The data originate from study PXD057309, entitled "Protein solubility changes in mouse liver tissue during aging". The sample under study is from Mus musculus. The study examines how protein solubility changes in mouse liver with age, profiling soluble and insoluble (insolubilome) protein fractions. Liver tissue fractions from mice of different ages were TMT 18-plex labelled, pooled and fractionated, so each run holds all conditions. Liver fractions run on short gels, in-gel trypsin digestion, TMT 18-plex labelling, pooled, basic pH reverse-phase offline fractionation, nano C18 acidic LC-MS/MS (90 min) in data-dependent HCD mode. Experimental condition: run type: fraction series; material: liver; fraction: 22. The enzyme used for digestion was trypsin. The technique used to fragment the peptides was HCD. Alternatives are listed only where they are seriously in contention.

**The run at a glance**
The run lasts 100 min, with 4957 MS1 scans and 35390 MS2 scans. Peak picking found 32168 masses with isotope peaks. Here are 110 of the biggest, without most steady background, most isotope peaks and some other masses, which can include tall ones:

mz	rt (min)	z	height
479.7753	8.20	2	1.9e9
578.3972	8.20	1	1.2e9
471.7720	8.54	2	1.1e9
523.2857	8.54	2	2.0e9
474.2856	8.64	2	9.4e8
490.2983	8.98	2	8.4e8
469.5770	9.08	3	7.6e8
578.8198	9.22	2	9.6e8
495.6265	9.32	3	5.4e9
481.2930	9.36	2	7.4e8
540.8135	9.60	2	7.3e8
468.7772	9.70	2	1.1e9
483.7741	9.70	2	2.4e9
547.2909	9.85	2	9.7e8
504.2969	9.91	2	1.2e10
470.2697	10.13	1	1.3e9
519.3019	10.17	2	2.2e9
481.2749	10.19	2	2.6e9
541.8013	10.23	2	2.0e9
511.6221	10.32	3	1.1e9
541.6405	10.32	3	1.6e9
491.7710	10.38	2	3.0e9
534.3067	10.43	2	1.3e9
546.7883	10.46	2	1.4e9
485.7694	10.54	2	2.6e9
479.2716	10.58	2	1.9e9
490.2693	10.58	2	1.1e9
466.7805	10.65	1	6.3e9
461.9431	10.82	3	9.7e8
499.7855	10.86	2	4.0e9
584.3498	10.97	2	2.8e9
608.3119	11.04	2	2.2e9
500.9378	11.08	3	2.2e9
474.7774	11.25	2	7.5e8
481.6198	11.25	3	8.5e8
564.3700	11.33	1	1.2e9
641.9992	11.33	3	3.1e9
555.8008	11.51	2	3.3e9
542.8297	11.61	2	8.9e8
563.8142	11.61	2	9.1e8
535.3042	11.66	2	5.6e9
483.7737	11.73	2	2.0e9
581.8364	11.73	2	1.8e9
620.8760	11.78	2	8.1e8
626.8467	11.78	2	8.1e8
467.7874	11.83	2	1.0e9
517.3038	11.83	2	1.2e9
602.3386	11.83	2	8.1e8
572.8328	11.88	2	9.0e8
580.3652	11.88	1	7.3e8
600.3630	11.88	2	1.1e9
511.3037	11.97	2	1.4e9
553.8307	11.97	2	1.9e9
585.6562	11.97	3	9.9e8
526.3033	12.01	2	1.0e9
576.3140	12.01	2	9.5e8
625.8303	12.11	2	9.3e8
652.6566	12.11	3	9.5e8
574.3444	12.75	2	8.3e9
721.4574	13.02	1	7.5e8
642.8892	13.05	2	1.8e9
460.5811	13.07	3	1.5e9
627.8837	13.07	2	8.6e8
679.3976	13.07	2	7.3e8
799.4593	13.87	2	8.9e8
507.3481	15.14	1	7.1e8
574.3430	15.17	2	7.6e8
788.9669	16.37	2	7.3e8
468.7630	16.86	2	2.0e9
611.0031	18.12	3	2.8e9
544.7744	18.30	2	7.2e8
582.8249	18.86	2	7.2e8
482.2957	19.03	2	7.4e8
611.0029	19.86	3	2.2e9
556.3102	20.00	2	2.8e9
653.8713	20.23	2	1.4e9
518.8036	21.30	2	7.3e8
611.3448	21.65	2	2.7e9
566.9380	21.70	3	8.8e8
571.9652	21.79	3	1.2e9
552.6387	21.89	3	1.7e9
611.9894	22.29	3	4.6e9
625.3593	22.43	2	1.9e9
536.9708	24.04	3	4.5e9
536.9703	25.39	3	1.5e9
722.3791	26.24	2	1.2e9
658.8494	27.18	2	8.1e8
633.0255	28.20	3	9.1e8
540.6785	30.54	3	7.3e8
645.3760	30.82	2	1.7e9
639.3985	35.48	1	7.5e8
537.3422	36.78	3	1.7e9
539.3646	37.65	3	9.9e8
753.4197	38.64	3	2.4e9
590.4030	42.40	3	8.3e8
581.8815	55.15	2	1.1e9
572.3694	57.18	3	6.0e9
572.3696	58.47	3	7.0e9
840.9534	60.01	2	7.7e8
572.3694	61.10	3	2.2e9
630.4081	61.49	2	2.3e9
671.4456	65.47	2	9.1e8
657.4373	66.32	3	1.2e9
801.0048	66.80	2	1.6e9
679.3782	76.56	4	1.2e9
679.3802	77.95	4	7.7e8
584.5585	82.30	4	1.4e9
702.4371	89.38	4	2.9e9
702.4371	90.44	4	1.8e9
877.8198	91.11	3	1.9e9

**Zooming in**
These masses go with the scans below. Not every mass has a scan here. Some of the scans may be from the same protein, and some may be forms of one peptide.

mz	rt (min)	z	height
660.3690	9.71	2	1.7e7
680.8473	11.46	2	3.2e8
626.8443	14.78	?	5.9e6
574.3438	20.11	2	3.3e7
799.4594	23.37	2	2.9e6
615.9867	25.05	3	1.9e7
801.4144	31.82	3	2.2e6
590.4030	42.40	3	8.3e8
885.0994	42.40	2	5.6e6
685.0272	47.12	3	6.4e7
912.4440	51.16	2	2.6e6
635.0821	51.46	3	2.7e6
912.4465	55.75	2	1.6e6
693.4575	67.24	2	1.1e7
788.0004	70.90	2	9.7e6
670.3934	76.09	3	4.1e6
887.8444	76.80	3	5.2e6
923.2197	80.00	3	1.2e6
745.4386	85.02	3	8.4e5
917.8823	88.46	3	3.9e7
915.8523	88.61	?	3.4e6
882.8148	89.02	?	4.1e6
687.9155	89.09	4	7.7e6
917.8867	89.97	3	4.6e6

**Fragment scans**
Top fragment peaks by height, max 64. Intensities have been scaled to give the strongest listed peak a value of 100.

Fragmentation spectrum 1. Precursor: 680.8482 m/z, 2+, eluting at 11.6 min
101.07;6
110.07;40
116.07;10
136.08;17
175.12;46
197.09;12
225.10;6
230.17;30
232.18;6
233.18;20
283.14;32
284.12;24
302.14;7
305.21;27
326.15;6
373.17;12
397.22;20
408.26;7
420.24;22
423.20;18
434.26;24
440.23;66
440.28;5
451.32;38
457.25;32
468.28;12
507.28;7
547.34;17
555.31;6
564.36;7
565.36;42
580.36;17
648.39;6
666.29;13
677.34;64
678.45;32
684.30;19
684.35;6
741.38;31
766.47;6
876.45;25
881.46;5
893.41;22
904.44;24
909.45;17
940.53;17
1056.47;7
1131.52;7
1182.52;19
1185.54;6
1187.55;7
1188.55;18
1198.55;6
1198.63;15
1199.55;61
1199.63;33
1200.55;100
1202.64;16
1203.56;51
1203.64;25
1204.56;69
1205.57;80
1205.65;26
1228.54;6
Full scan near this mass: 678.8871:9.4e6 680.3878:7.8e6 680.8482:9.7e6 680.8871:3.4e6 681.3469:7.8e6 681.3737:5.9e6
Candidates:
1. [+304.2071]-YSEGYPGQR, 0.99
Peak identities:
  440.23 y4-NH3
  677.34 y6
  175.12 y1
  283.14 int(PGQ)
  457.25 y4
  741.38 b4
  305.21 cleaved tag
  876.45 a5
  904.44 b5
  893.41 y8
  136.08 immonium Y
  468.28 b1
  684.35 b3
  101.07 immonium Q
  555.31 b2
  440.28 a1

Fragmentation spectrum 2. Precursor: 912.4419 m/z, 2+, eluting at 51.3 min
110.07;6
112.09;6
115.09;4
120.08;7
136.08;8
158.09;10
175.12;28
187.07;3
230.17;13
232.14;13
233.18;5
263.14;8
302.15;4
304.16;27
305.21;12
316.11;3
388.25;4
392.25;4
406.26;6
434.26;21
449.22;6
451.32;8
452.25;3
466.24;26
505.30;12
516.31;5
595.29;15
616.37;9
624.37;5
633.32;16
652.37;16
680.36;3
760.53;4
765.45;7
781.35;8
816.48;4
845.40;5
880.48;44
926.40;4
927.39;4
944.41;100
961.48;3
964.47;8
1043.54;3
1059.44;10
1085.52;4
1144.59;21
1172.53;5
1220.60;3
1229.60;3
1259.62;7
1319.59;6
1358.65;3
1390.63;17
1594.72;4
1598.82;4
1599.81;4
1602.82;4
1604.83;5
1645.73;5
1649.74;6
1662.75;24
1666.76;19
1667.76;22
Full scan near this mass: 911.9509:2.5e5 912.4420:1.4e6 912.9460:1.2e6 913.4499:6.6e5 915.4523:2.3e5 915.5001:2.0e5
Candidates:
1. [+304.2071]-EAFIDYGEEFSGR, 0.90
Peak identities:
  944.41 y8
  880.48 b5
  175.12 y1
  466.24 y4
  434.26 b1
  1390.63 y12
  652.37 b3
  595.29 y5
  232.14 y2
  505.30 b2
  305.21 cleaved tag
  1059.44 y9
  158.09 y1-NH3
  136.08 immonium Y
  781.35 y7
  120.08 immonium F
  765.45 b4
  1319.59 y11
  406.26 a1
  449.22 y4-NH3
  112.09 immonium R-NH3
  1172.53 y10
  624.37 a3
  302.15 y3-NH3
  927.39 y8-NH3
  926.40 y8-H2O
  1043.54 b6
  187.07 int(GE)
  316.11 int(GEE)
  1229.60 b8
  1358.65 b9

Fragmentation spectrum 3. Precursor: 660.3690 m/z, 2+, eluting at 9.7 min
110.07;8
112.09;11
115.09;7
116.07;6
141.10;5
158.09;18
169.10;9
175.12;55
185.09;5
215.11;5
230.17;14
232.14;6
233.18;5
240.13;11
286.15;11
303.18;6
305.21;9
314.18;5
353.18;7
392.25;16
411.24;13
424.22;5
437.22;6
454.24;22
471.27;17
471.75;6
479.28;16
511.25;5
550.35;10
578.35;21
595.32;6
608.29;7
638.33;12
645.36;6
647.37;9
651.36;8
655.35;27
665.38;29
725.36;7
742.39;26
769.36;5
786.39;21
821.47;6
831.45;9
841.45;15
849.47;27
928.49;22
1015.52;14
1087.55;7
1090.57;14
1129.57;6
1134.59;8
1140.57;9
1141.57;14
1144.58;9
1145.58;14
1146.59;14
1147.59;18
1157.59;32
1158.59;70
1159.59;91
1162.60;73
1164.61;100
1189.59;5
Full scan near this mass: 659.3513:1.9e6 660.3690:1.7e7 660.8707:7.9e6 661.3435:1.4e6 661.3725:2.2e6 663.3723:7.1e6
Candidates:
1. [+304.2071]-SSVSPSPAAGR, 0.99
Peak identities:
  175.12 y1
  665.38 b4
  849.47 b6
  655.35 y7
  742.39 y8
  454.24 y5-NH3
  928.49 y10
  578.35 b3
  158.09 y1-NH3
  471.27 y5
  479.28 b2
  392.25 b1
  841.45 y9
  638.33 y7-NH3
  240.13 int(PAA)
  112.09 immonium R-NH3
  286.15 y3-NH3
  550.35 a3
  305.21 cleaved tag
  831.45 b6-H2O
  647.37 b4-H2O
  651.36 parent-H2O++
  353.18 int(PSPA)
  725.36 y8-NH3
  303.18 y3
  232.14 y2
  821.47 a6
  215.11 y2-NH3
  424.22 int(PSPAA)

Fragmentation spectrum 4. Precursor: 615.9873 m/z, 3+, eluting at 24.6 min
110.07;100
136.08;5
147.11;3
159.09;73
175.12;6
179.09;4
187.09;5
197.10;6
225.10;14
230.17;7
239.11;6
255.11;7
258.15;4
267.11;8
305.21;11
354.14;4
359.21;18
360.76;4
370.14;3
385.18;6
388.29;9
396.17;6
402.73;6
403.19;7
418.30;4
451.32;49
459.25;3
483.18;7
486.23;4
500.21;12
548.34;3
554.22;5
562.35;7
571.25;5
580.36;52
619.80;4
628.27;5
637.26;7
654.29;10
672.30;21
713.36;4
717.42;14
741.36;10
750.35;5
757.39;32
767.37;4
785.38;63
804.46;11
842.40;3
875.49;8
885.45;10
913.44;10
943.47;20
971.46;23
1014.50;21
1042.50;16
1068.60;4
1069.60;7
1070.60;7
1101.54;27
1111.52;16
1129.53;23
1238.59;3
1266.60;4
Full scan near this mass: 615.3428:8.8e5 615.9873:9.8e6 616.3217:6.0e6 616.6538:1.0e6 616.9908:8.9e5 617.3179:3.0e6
Candidates:
1. [+42.0106]-ADRDATLWASHEK[+304.2071], 0.99
Peak identities:
  110.07 immonium H
  159.09 immonium W
  785.38 b7
  580.36 y2
  451.32 y1
  757.39 a7
  1101.54 a10
  971.46 b8
  1129.53 b10
  1014.50 a9
  672.30 b6
  943.47 a8
  359.21 y3++
  1042.50 b9
  1111.52 b10-H2O
  225.10 int(SH)
  717.42 y3
  500.21 b4
  804.46 y4
  305.21 cleaved tag
  654.29 b6-H2O
  267.11 int(HE)
  875.49 y5
  483.18 b4-NH3
  562.35 y2-H2O
  402.73 y4++
  197.10 int(SH-CO)
  385.18 b3
  239.11 int(HE-CO)
  571.25 b5
  554.22 b5-NH3
  486.23 b8++
  1266.60 b11
  767.37 b7-H2O
  354.14 int(SHE)
  1238.59 a11

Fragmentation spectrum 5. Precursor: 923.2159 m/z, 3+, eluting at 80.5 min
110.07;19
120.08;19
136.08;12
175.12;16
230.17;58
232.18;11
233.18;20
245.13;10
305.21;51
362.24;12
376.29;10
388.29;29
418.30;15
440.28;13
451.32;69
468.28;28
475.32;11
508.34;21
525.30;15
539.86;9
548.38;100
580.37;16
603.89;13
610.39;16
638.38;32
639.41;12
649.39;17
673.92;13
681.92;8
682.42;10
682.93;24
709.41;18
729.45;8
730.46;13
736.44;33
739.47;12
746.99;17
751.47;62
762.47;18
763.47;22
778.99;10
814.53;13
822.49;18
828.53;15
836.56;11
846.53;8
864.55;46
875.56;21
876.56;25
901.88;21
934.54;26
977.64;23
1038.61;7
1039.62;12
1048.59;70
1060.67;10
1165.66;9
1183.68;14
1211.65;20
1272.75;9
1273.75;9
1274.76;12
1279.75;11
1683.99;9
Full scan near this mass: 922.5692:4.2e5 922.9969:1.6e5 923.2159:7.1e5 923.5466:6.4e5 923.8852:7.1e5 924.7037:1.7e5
Candidates:
1. [+304.2071]-YGLLILM[+15.9949]K[+304.2071]YPEIEEK[+304.2071], 0.99
Peak identities:
  1048.59 y6
  451.32 y1
  751.47 b4
  305.21 cleaved tag
  864.55 b5
  638.38 b3
  468.28 b1
  977.64 b6
  901.88 parent-CH4SO+++
  1211.65 y7
  822.49 y4
  709.41 y3
  580.37 y2
  610.39 a3
  525.30 b2
  440.28 a1
  136.08 immonium Y
  836.56 a5
  778.99 b8++
  1060.67 b7-CH4SO
Probably mixed in: [+304.2071]-GLSSLLYGSIPK[+304.2071] (2+), giving b2 475.32, y2 548.38, b4 649.39, b5 762.47, b6 875.56, b7 1038.61

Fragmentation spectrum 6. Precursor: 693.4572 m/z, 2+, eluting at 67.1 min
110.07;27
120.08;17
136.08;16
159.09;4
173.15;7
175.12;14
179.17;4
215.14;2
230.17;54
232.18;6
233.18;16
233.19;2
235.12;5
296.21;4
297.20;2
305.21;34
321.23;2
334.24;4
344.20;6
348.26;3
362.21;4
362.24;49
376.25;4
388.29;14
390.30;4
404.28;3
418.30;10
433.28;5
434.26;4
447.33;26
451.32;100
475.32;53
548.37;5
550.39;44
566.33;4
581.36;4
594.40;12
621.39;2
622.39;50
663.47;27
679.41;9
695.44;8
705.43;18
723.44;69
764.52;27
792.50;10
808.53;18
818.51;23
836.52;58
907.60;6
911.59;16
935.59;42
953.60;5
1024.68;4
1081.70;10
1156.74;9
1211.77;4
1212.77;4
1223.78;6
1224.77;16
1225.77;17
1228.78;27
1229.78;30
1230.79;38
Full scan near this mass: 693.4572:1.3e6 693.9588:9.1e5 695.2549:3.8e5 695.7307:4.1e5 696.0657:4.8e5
Candidates:
1. [+304.2071]-GLFTLVK[+304.2071], 0.99
Peak identities:
  451.32 y1
  723.44 b4
  836.52 b5
  475.32 b2
  622.39 b3
  362.24 b1
  550.39 y2
  935.59 b6
  305.21 cleaved tag
  663.47 y3
  764.52 y4
  447.33 a2
  818.51 b5-H2O
  705.43 b4-H2O
  808.53 a5
  120.08 immonium F
  911.59 y5
  594.40 a3
  695.44 a4
  907.60 a6
  344.20 int(LFT-H2O)
  362.21 int(LFT)
  334.24 a1
  1024.68 y6
  215.14 int(TL)

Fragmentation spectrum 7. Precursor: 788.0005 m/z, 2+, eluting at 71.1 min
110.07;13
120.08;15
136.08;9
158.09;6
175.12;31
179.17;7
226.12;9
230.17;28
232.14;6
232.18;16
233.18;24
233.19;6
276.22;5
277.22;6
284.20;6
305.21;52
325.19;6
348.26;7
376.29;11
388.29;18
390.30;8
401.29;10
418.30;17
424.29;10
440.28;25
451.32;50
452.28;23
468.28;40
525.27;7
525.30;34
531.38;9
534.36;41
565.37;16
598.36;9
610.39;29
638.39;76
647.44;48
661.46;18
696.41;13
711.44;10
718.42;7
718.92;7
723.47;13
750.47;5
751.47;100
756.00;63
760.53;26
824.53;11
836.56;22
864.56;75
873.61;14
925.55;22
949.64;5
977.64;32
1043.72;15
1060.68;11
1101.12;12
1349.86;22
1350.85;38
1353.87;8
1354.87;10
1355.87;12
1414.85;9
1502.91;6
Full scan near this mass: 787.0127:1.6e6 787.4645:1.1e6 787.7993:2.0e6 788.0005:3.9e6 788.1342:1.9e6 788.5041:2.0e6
Relative to scan 5, the neutral mass is about 1192.64 Da lighter. Recurring here: that scan's b1, b2, b3, b4, b5, b6 and y1.
Candidates:
1. [+304.2071]-YGLLILM[+15.9949]K[+304.2071], 0.99
Peak identities:
  751.47 b4
  638.39 b3
  864.56 b5
  756.00 parent-CH4SO++
  305.21 cleaved tag
  451.32 y1
  647.44 y3-CH4SO
  534.36 y2-CH4SO
  468.28 b1
  525.30 b2
  977.64 b6
  610.39 a3
  760.53 y4-CH4SO
  440.28 a1
  836.56 a5
  1043.72 y7-CH4SO
  873.61 y5-CH4SO
  723.47 a4
  824.53 y4
  1060.68 b7-CH4SO
  711.44 y3
  136.08 immonium Y
  598.36 y2
  284.20 int(GLL)
  949.64 a6

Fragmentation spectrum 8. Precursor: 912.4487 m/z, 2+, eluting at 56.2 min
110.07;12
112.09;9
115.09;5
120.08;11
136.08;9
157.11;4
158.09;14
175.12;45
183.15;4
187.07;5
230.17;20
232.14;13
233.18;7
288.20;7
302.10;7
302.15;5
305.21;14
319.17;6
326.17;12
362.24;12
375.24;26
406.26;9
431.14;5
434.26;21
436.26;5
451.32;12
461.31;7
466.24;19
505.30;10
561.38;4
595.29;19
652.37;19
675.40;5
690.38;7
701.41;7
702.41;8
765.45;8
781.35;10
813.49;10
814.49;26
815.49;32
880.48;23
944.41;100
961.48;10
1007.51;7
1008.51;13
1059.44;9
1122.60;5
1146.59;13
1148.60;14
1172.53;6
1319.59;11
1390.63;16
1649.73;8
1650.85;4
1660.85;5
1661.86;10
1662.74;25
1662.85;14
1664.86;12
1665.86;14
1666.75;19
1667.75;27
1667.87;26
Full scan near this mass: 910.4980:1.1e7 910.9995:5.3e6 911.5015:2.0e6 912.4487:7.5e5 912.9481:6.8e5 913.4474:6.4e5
Same precursor as scan 2, but 5 min later. Recurring here: scan 2's y4, y5, y7, y8, y9, y10, y11 and y12.
Candidates:
1. [+304.2071]-EAFIDYGEEFSGR, 0.99
Peak identities:
  944.41 y8
  175.12 y1
  880.48 b5
  434.26 b1
  652.37 b3
  595.29 y5
  466.24 y4
  1390.63 y12
  305.21 cleaved tag
  158.09 y1-NH3
  232.14 y2
  1319.59 y11
  120.08 immonium F
  505.30 b2
  781.35 y7
  406.26 a1
  136.08 immonium Y
  112.09 immonium R-NH3
  1059.44 y9
  765.45 b4
  1172.53 y10
  319.17 y3
  187.07 int(GE)
  302.15 y3-NH3
  157.11 y1-H2O

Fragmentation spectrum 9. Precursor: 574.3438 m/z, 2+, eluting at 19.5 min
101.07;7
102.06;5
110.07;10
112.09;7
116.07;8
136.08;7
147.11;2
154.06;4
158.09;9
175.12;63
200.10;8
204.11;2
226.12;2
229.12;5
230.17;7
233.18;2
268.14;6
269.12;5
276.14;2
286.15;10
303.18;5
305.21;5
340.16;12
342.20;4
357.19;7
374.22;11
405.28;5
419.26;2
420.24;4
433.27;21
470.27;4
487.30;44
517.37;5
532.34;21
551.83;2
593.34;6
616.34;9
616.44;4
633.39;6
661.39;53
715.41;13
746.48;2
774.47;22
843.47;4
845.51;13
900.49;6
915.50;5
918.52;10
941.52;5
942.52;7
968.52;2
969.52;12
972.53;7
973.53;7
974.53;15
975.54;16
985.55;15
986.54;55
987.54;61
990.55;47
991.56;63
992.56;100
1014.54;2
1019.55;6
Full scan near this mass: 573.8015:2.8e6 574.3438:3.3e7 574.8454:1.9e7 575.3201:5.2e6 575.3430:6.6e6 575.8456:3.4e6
Candidates:
1. [+304.2071]-QVEIAQR, 0.99
Peak identities:
  175.12 y1
  661.39 b3
  487.30 y4
  774.47 b4
  433.27 b1
  532.34 b2
  715.41 y6
  845.51 b5
  374.22 y3
  286.15 y2-NH3
  158.09 y1-NH3
  616.34 y5
  112.09 immonium R-NH3
  101.07 immonium Q
  357.19 y3-NH3
  633.39 a3
  102.06 immonium E
  305.21 cleaved tag
  303.18 y2
  405.28 a1
  470.27 y4-NH3
  342.20 int(VEI)
  746.48 a4

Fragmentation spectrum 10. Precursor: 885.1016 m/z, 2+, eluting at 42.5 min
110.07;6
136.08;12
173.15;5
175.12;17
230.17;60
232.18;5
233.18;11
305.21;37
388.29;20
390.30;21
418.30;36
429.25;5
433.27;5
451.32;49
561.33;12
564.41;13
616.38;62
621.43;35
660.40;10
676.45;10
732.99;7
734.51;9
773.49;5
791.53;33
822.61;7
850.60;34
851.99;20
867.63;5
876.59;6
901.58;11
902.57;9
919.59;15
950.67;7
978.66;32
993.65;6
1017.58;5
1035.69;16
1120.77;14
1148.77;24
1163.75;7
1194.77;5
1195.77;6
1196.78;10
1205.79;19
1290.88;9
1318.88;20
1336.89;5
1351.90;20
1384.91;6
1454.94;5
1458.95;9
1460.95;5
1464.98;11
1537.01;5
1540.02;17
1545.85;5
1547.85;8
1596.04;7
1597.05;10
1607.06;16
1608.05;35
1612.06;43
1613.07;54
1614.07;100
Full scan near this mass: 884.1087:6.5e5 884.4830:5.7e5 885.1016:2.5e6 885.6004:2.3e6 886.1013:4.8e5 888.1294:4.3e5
Candidates:
1. [+304.2071]-IK[+304.2071]QGLGLK[+304.2071], 0.99
Peak identities:
  451.32 y1
  305.21 cleaved tag
  418.30 b1
  621.43 y3
  850.60 b2
  791.53 y5
  978.66 b3
  1148.77 b5
  390.30 a1
  1318.88 b7
  1351.90 y7
  1205.79 b6
  1035.69 b4
  919.59 y6
  1120.77 a5
  564.41 y2
  676.45 y7++
  1290.88 a7
  734.51 y4
  902.57 y6-NH3
  822.61 a2
  950.67 a3
  876.59 parent-NH3++

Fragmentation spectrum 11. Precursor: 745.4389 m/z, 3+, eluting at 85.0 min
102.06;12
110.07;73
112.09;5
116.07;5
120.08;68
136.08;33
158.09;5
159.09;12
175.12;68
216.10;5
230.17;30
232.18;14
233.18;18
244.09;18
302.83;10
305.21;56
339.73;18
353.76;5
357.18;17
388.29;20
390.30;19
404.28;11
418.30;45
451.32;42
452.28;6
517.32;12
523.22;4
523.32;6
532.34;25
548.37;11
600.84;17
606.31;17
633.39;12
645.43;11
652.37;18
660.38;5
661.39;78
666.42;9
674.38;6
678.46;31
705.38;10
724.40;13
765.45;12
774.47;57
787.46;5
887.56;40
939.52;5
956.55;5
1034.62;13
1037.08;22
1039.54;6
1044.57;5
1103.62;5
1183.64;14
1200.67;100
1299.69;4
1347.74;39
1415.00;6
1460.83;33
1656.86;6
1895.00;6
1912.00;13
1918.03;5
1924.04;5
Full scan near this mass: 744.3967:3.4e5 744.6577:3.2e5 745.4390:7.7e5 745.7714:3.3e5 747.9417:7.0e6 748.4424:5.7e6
Candidates:
1. [+304.2071]-LNEILFPFYDAK[+304.2071]R, 0.99
Peak identities:
  1200.67 y7
  661.39 b3
  120.08 immonium F
  175.12 y1
  774.47 b4
  305.21 cleaved tag
  418.30 b1
  887.56 b5
  1347.74 y8
  136.08 immonium Y
  1460.83 y9
  678.46 y3
  532.34 b2
  390.30 a1
  339.73 y3++
  244.09 int(NE)
  357.18 int(NEI)
  600.84 y7++
  1183.64 y7-NH3
  1034.62 b6
  633.39 a3
  102.06 immonium E
  674.38 y8++
  112.09 immonium R-NH3
  216.10 int(NE-CO)
  956.55 y5
  1103.62 y6
  158.09 y1-NH3
  939.52 y5-NH3
  787.46 y10++
  523.22 int(PFYD)

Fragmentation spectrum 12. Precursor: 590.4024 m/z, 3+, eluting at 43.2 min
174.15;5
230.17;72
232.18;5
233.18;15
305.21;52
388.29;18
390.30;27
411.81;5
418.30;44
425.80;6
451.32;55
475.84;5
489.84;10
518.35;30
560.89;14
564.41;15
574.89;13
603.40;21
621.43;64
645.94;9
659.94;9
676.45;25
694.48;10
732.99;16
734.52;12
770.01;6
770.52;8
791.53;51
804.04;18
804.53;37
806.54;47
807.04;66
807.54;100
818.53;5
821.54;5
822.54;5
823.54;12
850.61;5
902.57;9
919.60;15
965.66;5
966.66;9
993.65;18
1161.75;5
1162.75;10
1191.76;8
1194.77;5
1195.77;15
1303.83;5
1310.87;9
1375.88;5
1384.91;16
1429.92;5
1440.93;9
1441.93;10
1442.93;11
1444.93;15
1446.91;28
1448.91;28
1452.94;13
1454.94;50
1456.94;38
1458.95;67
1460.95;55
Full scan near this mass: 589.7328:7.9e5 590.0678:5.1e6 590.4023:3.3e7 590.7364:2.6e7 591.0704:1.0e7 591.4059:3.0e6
Same neutral mass as scan 10, at another charge. Recurring here: that scan's b2, y1, y2, y3, y4, y5, y6 and y7++.
Candidates:
1. [+304.2071]-IK[+304.2071]QGLGLK[+304.2071], 0.99
Peak identities:
  621.43 y3
  451.32 y1
  305.21 cleaved tag
  791.53 y5
  418.30 b1
  518.35 b4++
  390.30 a1
  676.45 y7++
  603.40 b6++
  919.60 y6
  564.41 y2
  574.89 b5++
  734.52 y4
  489.84 b3++
  902.57 y6-NH3
  659.94 b7++
  425.80 b2++
  850.61 b2

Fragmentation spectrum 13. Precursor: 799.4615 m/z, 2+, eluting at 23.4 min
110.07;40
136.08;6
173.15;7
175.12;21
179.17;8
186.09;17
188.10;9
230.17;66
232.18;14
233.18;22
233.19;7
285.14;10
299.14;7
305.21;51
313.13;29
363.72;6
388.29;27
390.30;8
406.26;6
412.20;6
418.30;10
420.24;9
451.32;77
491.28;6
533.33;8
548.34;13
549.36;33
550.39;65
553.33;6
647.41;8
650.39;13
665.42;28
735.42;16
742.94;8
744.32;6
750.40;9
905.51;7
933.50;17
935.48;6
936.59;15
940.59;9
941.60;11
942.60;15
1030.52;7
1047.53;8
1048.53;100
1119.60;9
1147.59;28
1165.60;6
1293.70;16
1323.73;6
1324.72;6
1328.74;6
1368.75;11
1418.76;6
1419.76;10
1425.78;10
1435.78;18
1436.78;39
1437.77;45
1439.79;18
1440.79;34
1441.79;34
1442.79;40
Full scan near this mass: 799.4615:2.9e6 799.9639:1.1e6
Candidates:
1. [+42.0106]-AGQSDK[+304.2071]DVK[+304.2071], 0.99
Peak identities:
  1048.53 b7
  451.32 y1
  550.39 y2
  305.21 cleaved tag
  549.36 y4++
  1147.59 b8
  665.42 y3
  933.50 b6
  650.39 y6++
  1119.60 a8
  750.40 int(SDK[+304.2071]D)
  742.94 y8++
  647.41 y3-H2O
  905.51 a6
  1030.52 b7-H2O
  299.14 b3

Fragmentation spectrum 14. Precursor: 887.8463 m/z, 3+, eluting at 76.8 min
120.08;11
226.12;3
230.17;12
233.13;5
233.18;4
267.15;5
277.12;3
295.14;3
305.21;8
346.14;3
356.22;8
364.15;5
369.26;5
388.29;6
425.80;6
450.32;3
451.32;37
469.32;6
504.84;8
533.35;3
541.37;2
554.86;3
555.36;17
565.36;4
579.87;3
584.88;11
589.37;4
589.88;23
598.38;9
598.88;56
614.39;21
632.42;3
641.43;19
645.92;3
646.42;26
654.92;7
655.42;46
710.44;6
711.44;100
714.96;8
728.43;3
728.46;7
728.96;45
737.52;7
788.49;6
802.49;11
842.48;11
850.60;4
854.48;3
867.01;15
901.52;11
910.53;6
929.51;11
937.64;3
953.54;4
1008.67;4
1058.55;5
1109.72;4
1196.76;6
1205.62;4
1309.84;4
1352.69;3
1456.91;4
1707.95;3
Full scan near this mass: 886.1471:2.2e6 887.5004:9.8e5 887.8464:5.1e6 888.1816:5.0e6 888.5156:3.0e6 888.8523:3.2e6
Candidates:
1. [+304.2071]-K[+304.2071]ISATSIFFESMPYK[+304.2071], 0.99
Peak identities:
  711.44 y3
  598.88 b6++
  655.42 b7++
  728.96 b8++
  451.32 y1
  646.42 b7-H2O++
  589.88 b6-H2O++
  614.39 y2
  555.36 b5++
  867.01 b10++
  929.51 y5
  802.49 b9++
  901.52 b11-H2O++
  842.48 y4
  120.08 immonium F
  504.84 b4++
  305.21 cleaved tag
  356.22 y3++
  737.52 b1
  910.53 b11++
  1196.76 b6
  425.80 b2++
  469.32 b3++
  1058.55 y6
  267.15 int(FF-CO)
  369.26 b1++
  364.15 int(FES)
  1309.84 b7
  1205.62 y7
  850.60 b2
  1109.72 b5
  1456.91 b8
  1008.67 b4
  1352.69 y8
  346.14 int(FES-H2O)
  295.14 int(FF)
  937.64 b3
  277.12 int(FE)

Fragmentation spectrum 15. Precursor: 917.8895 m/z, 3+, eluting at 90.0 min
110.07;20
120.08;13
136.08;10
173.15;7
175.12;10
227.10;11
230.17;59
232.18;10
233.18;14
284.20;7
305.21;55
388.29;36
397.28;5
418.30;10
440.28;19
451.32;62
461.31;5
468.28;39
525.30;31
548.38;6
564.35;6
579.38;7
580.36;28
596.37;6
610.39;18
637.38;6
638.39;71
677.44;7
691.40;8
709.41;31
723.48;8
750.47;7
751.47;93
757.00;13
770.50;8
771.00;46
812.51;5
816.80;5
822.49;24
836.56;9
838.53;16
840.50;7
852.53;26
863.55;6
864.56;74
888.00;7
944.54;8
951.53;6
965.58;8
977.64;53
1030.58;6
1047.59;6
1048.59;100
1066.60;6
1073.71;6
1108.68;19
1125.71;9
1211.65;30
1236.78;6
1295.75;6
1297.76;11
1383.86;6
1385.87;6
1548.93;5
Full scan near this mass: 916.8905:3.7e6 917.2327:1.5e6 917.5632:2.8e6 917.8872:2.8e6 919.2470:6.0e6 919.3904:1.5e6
Compared with scan 5, the neutral mass is about 15.98 Da lighter. Recurring here: scan 5's b5, b6, y1, y2, y3, y4, y6 and y7. Moved by the same mass, divided by the ion's charge: that scan's b8++ to 771.00.
Candidates:
1. [+304.2071]-YGLLILMK[+304.2071]YPEIEEK[+304.2071], 0.90
Peak identities:
  1048.59 y6
  751.47 b4
  864.56 b5
  638.39 b3
  451.32 y1
  305.21 cleaved tag
  977.64 b6
  771.00 b8++
  468.28 b1
  525.30 b2
  709.41 y3
  1211.65 y7
  580.36 y2
  852.53 b9++
  822.49 y4
  1108.68 b7
  440.28 a1
  610.39 a3
  227.10 int(PE)
  136.08 immonium Y
  836.56 a5
  723.48 a4
  965.58 b11++
  944.54 y10++
  691.40 y3-H2O
  888.00 y9++
  840.50 int(LMK[+304.2071]Y)
  677.44 int(LMK[+304.2071])
  284.20 int(GLL)
  564.35 int(MK[+304.2071])
  951.53 y5
  1030.58 y6-H2O
  596.37 int(K[+304.2071]Y)
  397.28 int(GLLI)

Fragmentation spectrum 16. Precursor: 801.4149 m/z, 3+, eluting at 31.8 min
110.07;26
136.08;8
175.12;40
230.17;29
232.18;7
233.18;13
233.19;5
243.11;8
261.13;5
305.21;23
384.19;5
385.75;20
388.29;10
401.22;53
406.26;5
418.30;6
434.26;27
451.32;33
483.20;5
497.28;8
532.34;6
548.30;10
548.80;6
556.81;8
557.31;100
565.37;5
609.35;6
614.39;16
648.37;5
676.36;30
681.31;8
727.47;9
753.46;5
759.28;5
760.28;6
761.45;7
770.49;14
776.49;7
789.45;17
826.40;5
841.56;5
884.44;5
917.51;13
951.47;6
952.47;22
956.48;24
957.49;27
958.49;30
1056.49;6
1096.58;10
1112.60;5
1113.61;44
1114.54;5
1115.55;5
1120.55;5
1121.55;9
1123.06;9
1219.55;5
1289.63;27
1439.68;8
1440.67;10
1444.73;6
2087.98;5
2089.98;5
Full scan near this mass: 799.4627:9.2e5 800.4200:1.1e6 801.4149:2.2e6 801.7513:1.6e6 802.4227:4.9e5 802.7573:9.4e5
Candidates:
1. [+304.2071]-ENQLQQEDPMDRYK[+304.2071], 0.99
Peak identities:
  557.31 y6++
  1113.61 y6
  451.32 y1
  676.36 b3
  434.26 b1
  1289.63 b8
  305.21 cleaved tag
  385.75 y3++
  789.45 b4
  614.39 y2
  770.49 y3
  917.51 b5
  1096.58 y6-NH3
  548.30 b2
  243.11 int(NQ)
  136.08 immonium Y
  761.45 a4
  548.80 y6-NH3++
  753.46 y3-NH3
  648.37 a3
  406.26 a1

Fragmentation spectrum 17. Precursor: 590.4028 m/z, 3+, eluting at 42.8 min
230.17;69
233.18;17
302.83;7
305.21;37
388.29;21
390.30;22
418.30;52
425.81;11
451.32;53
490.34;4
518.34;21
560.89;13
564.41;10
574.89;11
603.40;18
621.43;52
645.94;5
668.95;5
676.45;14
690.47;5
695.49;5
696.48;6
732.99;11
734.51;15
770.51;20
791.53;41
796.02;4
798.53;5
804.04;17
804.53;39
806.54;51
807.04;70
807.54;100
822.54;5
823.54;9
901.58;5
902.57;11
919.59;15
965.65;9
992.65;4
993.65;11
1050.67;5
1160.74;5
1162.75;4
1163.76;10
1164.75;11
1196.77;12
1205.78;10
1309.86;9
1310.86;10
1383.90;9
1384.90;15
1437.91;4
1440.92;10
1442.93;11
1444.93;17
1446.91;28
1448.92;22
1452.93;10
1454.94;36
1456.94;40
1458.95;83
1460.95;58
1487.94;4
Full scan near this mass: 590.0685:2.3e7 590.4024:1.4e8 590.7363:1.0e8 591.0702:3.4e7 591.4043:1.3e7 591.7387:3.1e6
The same precursor as scan 12 and at about the same time. Recurring here: that scan's b6++, y1, y2, y3, y4, y5, y6 and y7++.
Candidates:
1. [+304.2071]-IK[+304.2071]QGLGLK[+304.2071], 0.99
Peak identities:
  451.32 y1
  418.30 b1
  621.43 y3
  791.53 y5
  305.21 cleaved tag
  390.30 a1
  518.34 b4++
  603.40 b6++
  734.51 y4
  919.59 y6
  676.45 y7++
  425.81 b2++
  574.89 b5++
  902.57 y6-NH3
  564.41 y2
  1205.78 b6

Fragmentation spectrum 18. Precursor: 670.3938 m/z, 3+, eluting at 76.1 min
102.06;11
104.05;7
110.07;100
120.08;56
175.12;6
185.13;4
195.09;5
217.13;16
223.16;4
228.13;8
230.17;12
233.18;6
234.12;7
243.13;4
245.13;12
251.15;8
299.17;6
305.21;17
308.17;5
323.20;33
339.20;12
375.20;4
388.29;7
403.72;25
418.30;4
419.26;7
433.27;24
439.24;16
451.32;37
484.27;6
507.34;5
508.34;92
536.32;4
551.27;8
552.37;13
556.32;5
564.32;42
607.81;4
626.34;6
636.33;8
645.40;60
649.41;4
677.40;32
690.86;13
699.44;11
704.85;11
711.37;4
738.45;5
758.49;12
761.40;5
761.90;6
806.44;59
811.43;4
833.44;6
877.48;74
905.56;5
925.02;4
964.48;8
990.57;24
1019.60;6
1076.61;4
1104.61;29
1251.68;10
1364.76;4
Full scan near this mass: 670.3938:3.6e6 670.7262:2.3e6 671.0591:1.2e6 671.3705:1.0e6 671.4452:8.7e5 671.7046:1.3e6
Candidates:
1. [+304.2071]-QMLEALNFLHGK[+304.2071], 0.99
Peak identities:
  110.07 immonium H
  508.34 y2
  877.48 b5
  645.40 y3
  806.44 b4
  120.08 immonium F
  564.32 b2
  451.32 y1
  323.20 y3++
  677.40 b3
  1104.61 b7
  433.27 b1
  990.57 b6
  305.21 cleaved tag
  758.49 y4
  102.06 immonium E
  1251.68 b8
  228.13 int(LN)
  251.15 int(LH)
  104.05 immonium M
  1019.60 y6
  299.17 int(ALN)
  905.56 y5
  308.17 int(LHG)
  195.09 int(HG)
  243.13 int(LE)
  1076.61 a7
  223.16 int(LH-CO)
  1364.76 b9
  375.20 int(LNF)
  185.13 int(AL)
  536.32 a2
  649.41 a3

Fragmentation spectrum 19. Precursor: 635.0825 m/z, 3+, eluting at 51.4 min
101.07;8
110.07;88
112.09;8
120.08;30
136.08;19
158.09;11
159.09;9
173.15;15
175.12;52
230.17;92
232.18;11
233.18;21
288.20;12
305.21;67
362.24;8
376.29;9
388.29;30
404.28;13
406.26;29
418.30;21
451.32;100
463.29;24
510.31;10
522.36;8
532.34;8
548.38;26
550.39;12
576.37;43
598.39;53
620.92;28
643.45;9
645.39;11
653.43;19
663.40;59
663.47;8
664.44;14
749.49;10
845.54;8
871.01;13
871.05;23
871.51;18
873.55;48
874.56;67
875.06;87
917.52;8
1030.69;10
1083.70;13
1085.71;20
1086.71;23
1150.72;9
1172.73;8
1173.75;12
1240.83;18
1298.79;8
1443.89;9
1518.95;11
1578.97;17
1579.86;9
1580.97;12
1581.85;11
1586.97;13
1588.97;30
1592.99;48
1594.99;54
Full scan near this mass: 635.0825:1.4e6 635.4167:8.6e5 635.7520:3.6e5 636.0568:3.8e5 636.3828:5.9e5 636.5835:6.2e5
Candidates:
1. [+304.2071]-TGLSPLK[+304.2071]FK[+304.2071], 0.99
Peak identities:
  451.32 y1
  305.21 cleaved tag
  663.40 b4
  598.39 y2
  576.37 b3
  120.08 immonium F
  406.26 b1
  620.92 y5++
  548.38 a3
  463.29 b2
  653.43 b7++
  1240.83 y5
  664.44 y6++
  645.39 b4-H2O
  1030.69 y3
  749.49 y8++
  643.45 int(PLK[+304.2071])

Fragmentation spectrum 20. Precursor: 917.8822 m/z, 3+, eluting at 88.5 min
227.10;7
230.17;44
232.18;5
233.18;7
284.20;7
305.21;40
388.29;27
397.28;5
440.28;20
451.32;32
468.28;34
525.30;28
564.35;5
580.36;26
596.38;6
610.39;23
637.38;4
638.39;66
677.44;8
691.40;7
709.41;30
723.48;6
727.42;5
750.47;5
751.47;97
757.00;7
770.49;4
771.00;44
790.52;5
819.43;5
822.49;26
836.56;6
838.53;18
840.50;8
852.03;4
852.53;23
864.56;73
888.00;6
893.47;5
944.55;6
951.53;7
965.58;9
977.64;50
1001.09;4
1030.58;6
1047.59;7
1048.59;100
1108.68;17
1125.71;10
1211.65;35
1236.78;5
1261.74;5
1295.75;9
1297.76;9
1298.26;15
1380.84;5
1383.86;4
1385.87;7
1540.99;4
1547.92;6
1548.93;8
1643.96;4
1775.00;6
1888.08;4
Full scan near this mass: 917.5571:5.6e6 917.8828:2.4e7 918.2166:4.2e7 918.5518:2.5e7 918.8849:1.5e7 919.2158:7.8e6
The same precursor as scan 15. The peaks in common include that scan's y2, y3, y4, y5, y6, y7, y9++ and y10++.
Candidates:
1. [+304.2071]-YGLLILMK[+304.2071]YPEIEEK[+304.2071], 0.99
Peak identities:
  1048.59 y6
  751.47 b4
  864.56 b5
  638.39 b3
  977.64 b6
  771.00 b8++
  305.21 cleaved tag
  1211.65 y7
  468.28 b1
  451.32 y1
  709.41 y3
  525.30 b2
  580.36 y2
  822.49 y4
  852.53 b9++
  610.39 a3
  440.28 a1
  1108.68 b7
  965.58 b11++
  840.50 int(LMK[+304.2071]Y)
  677.44 int(LMK[+304.2071])
  227.10 int(PE)
  951.53 y5
  284.20 int(GLL)
  691.40 y3-H2O
  836.56 a5
  723.48 a4
  1030.58 y6-H2O
  944.55 y10++
  888.00 y9++
  596.38 int(K[+304.2071]Y)
  1775.00 y9
  397.28 int(GLLI)
  727.42 int(MK[+304.2071]Y)
  790.52 int(ILMK[+304.2071])
  564.35 int(MK[+304.2071])
  1001.09 y11++
  1643.96 y8
  1540.99 b8
  1888.08 y10

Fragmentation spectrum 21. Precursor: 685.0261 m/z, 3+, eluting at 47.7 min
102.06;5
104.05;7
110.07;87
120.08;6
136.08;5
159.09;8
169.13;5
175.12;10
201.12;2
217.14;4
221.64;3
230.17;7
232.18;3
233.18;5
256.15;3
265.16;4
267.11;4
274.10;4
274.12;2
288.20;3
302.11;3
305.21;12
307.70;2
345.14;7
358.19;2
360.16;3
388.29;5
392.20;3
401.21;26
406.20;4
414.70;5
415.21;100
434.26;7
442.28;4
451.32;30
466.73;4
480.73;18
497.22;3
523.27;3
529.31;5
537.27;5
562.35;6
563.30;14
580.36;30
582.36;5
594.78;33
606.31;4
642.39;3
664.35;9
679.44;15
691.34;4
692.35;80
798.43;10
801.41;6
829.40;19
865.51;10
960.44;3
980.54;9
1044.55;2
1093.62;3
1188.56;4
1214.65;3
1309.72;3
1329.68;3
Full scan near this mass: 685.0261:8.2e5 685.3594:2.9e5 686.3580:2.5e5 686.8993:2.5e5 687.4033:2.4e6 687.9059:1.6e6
Candidates:
1. [+304.2071]-EEEHMIDWVEK[+304.2071], 0.99
Peak identities:
  415.21 b4++
  110.07 immonium H
  692.35 b3
  594.78 b7++
  580.36 y2
  451.32 y1
  829.40 b4
  480.73 b5++
  679.44 y3
  563.30 b2
  305.21 cleaved tag
  865.51 y4
  664.35 a3
  980.54 y5
  159.09 immonium W
  434.26 b1
  104.05 immonium M
  801.41 y10-H2O++
  562.35 y2-H2O
  537.27 b6++
  102.06 immonium E
  406.20 b4-H2O++
  267.11 int(EH)
  1188.56 b7
  1093.62 y6
  497.22 int(HMID)
  302.11 int(DW)
  360.16 int(MID)
  960.44 b5
  274.12 int(DW-CO)

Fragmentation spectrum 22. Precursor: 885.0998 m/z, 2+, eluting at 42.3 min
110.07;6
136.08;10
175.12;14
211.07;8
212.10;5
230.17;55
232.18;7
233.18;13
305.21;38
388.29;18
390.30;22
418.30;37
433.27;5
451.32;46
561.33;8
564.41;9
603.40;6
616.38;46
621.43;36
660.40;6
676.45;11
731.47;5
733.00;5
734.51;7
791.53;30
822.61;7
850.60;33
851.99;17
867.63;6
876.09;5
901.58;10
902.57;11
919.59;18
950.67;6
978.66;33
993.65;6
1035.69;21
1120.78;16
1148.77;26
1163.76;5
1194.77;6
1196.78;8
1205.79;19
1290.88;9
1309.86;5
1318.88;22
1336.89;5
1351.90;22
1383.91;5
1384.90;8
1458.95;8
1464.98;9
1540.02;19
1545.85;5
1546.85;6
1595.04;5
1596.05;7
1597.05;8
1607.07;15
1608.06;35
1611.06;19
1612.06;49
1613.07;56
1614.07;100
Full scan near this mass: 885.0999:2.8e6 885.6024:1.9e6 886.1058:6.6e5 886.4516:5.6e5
The same neutral mass as scan 12, in a different charge state. The peaks in common include that scan's b6++, y1, y2, y3, y4, y5, y6 and y7++.
Candidates:
1. [+304.2071]-IK[+304.2071]QGLGLK[+304.2071], 0.99
Peak identities:
  451.32 y1
  305.21 cleaved tag
  418.30 b1
  621.43 y3
  850.60 b2
  978.66 b3
  791.53 y5
  1148.77 b5
  1318.88 b7
  390.30 a1
  1351.90 y7
  1035.69 b4
  1205.79 b6
  919.59 y6
  1120.78 a5
  902.57 y6-NH3
  676.45 y7++
  564.41 y2
  1290.88 a7
  734.51 y4
  822.61 a2
  603.40 b6++
  950.67 a3
  876.09 parent-H2O++
  731.47 int(K[+304.2071]QGL)

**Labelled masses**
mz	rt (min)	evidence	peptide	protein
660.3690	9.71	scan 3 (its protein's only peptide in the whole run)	[+304.2071]-SSVSPSPAAGR	Nup214 (rests on one peptide)
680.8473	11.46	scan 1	[+304.2071]-YSEGYPGQR	Shmt1
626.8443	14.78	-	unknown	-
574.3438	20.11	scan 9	[+304.2071]-QVEIAQR	Ass1
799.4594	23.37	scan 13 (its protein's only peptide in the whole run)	[+42.0106]-AGQSDK[+304.2071]DVK[+304.2071]	Cyb5a (rests on one peptide)
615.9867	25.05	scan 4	[+42.0106]-ADRDATLWASHEK[+304.2071]	Shmt1
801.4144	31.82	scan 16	[+304.2071]-ENQLQQEDPMDRYK[+304.2071]	Rabgap1l
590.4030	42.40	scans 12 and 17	[+304.2071]-IK[+304.2071]QGLGLK[+304.2071]	Ass1
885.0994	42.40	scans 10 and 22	[+304.2071]-IK[+304.2071]QGLGLK[+304.2071]	Ass1
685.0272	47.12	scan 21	[+304.2071]-EEEHMIDWVEK[+304.2071]	Atp5pb
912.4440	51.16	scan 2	[+304.2071]-EAFIDYGEEFSGR	Cyp2c68
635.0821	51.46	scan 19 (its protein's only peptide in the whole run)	[+304.2071]-TGLSPLK[+304.2071]FK[+304.2071]	Cisd3 (rests on one peptide)
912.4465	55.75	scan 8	[+304.2071]-EAFIDYGEEFSGR	Cyp2c68
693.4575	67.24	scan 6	[+304.2071]-GLFTLVK[+304.2071]	Rabgap1l
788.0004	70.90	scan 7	[+304.2071]-YGLLILM[+15.9949]K[+304.2071]	Cyp2e1
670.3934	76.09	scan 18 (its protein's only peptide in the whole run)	[+304.2071]-QMLEALNFLHGK[+304.2071]	Stk10 (rests on one peptide)
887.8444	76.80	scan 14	[+304.2071]-K[+304.2071]ISATSIFFESMPYK[+304.2071]	Shmt1
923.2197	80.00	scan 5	[+304.2071]-YGLLILM[+15.9949]K[+304.2071]YPEIEEK[+304.2071]	Cyp2e1
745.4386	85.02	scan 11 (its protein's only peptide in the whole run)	[+304.2071]-LNEILFPFYDAK[+304.2071]R	Plcb4 (rests on one peptide)
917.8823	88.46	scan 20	[+304.2071]-YGLLILMK[+304.2071]YPEIEEK[+304.2071]	Cyp2e1
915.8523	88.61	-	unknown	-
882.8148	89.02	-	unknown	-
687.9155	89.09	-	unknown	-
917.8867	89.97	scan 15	[+304.2071]-YGLLILMK[+304.2071]YPEIEEK[+304.2071]	Cyp2e1

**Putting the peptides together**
- Scans 1, 4 and 14: 3 peptides of Serine hydroxymethyltransferase, cytosolic (Shmt1, P50431). These scans cover residues 2-14, 67-75 and 153-167 of its 478 residues.
- Scans 5, 7, 15 and 20: 2 peptides of Cytochrome P450 2E1 (Cyp2e1, Q05421). These scans cover residues 310-324 of its 493 residues.
- Scans 6 and 16: 2 peptides of Rab GTPase-activating protein 1-like (Rabgap1l, A6H6A9). These scans cover residues 530-536 and 798-811 of its 815 residues.
- Scans 9, 10, 12, 17 and 22: 2 peptides of Argininosuccinate synthase (Ass1, P16460). These scans cover residues 102-108 and 309-316 of its 412 residues.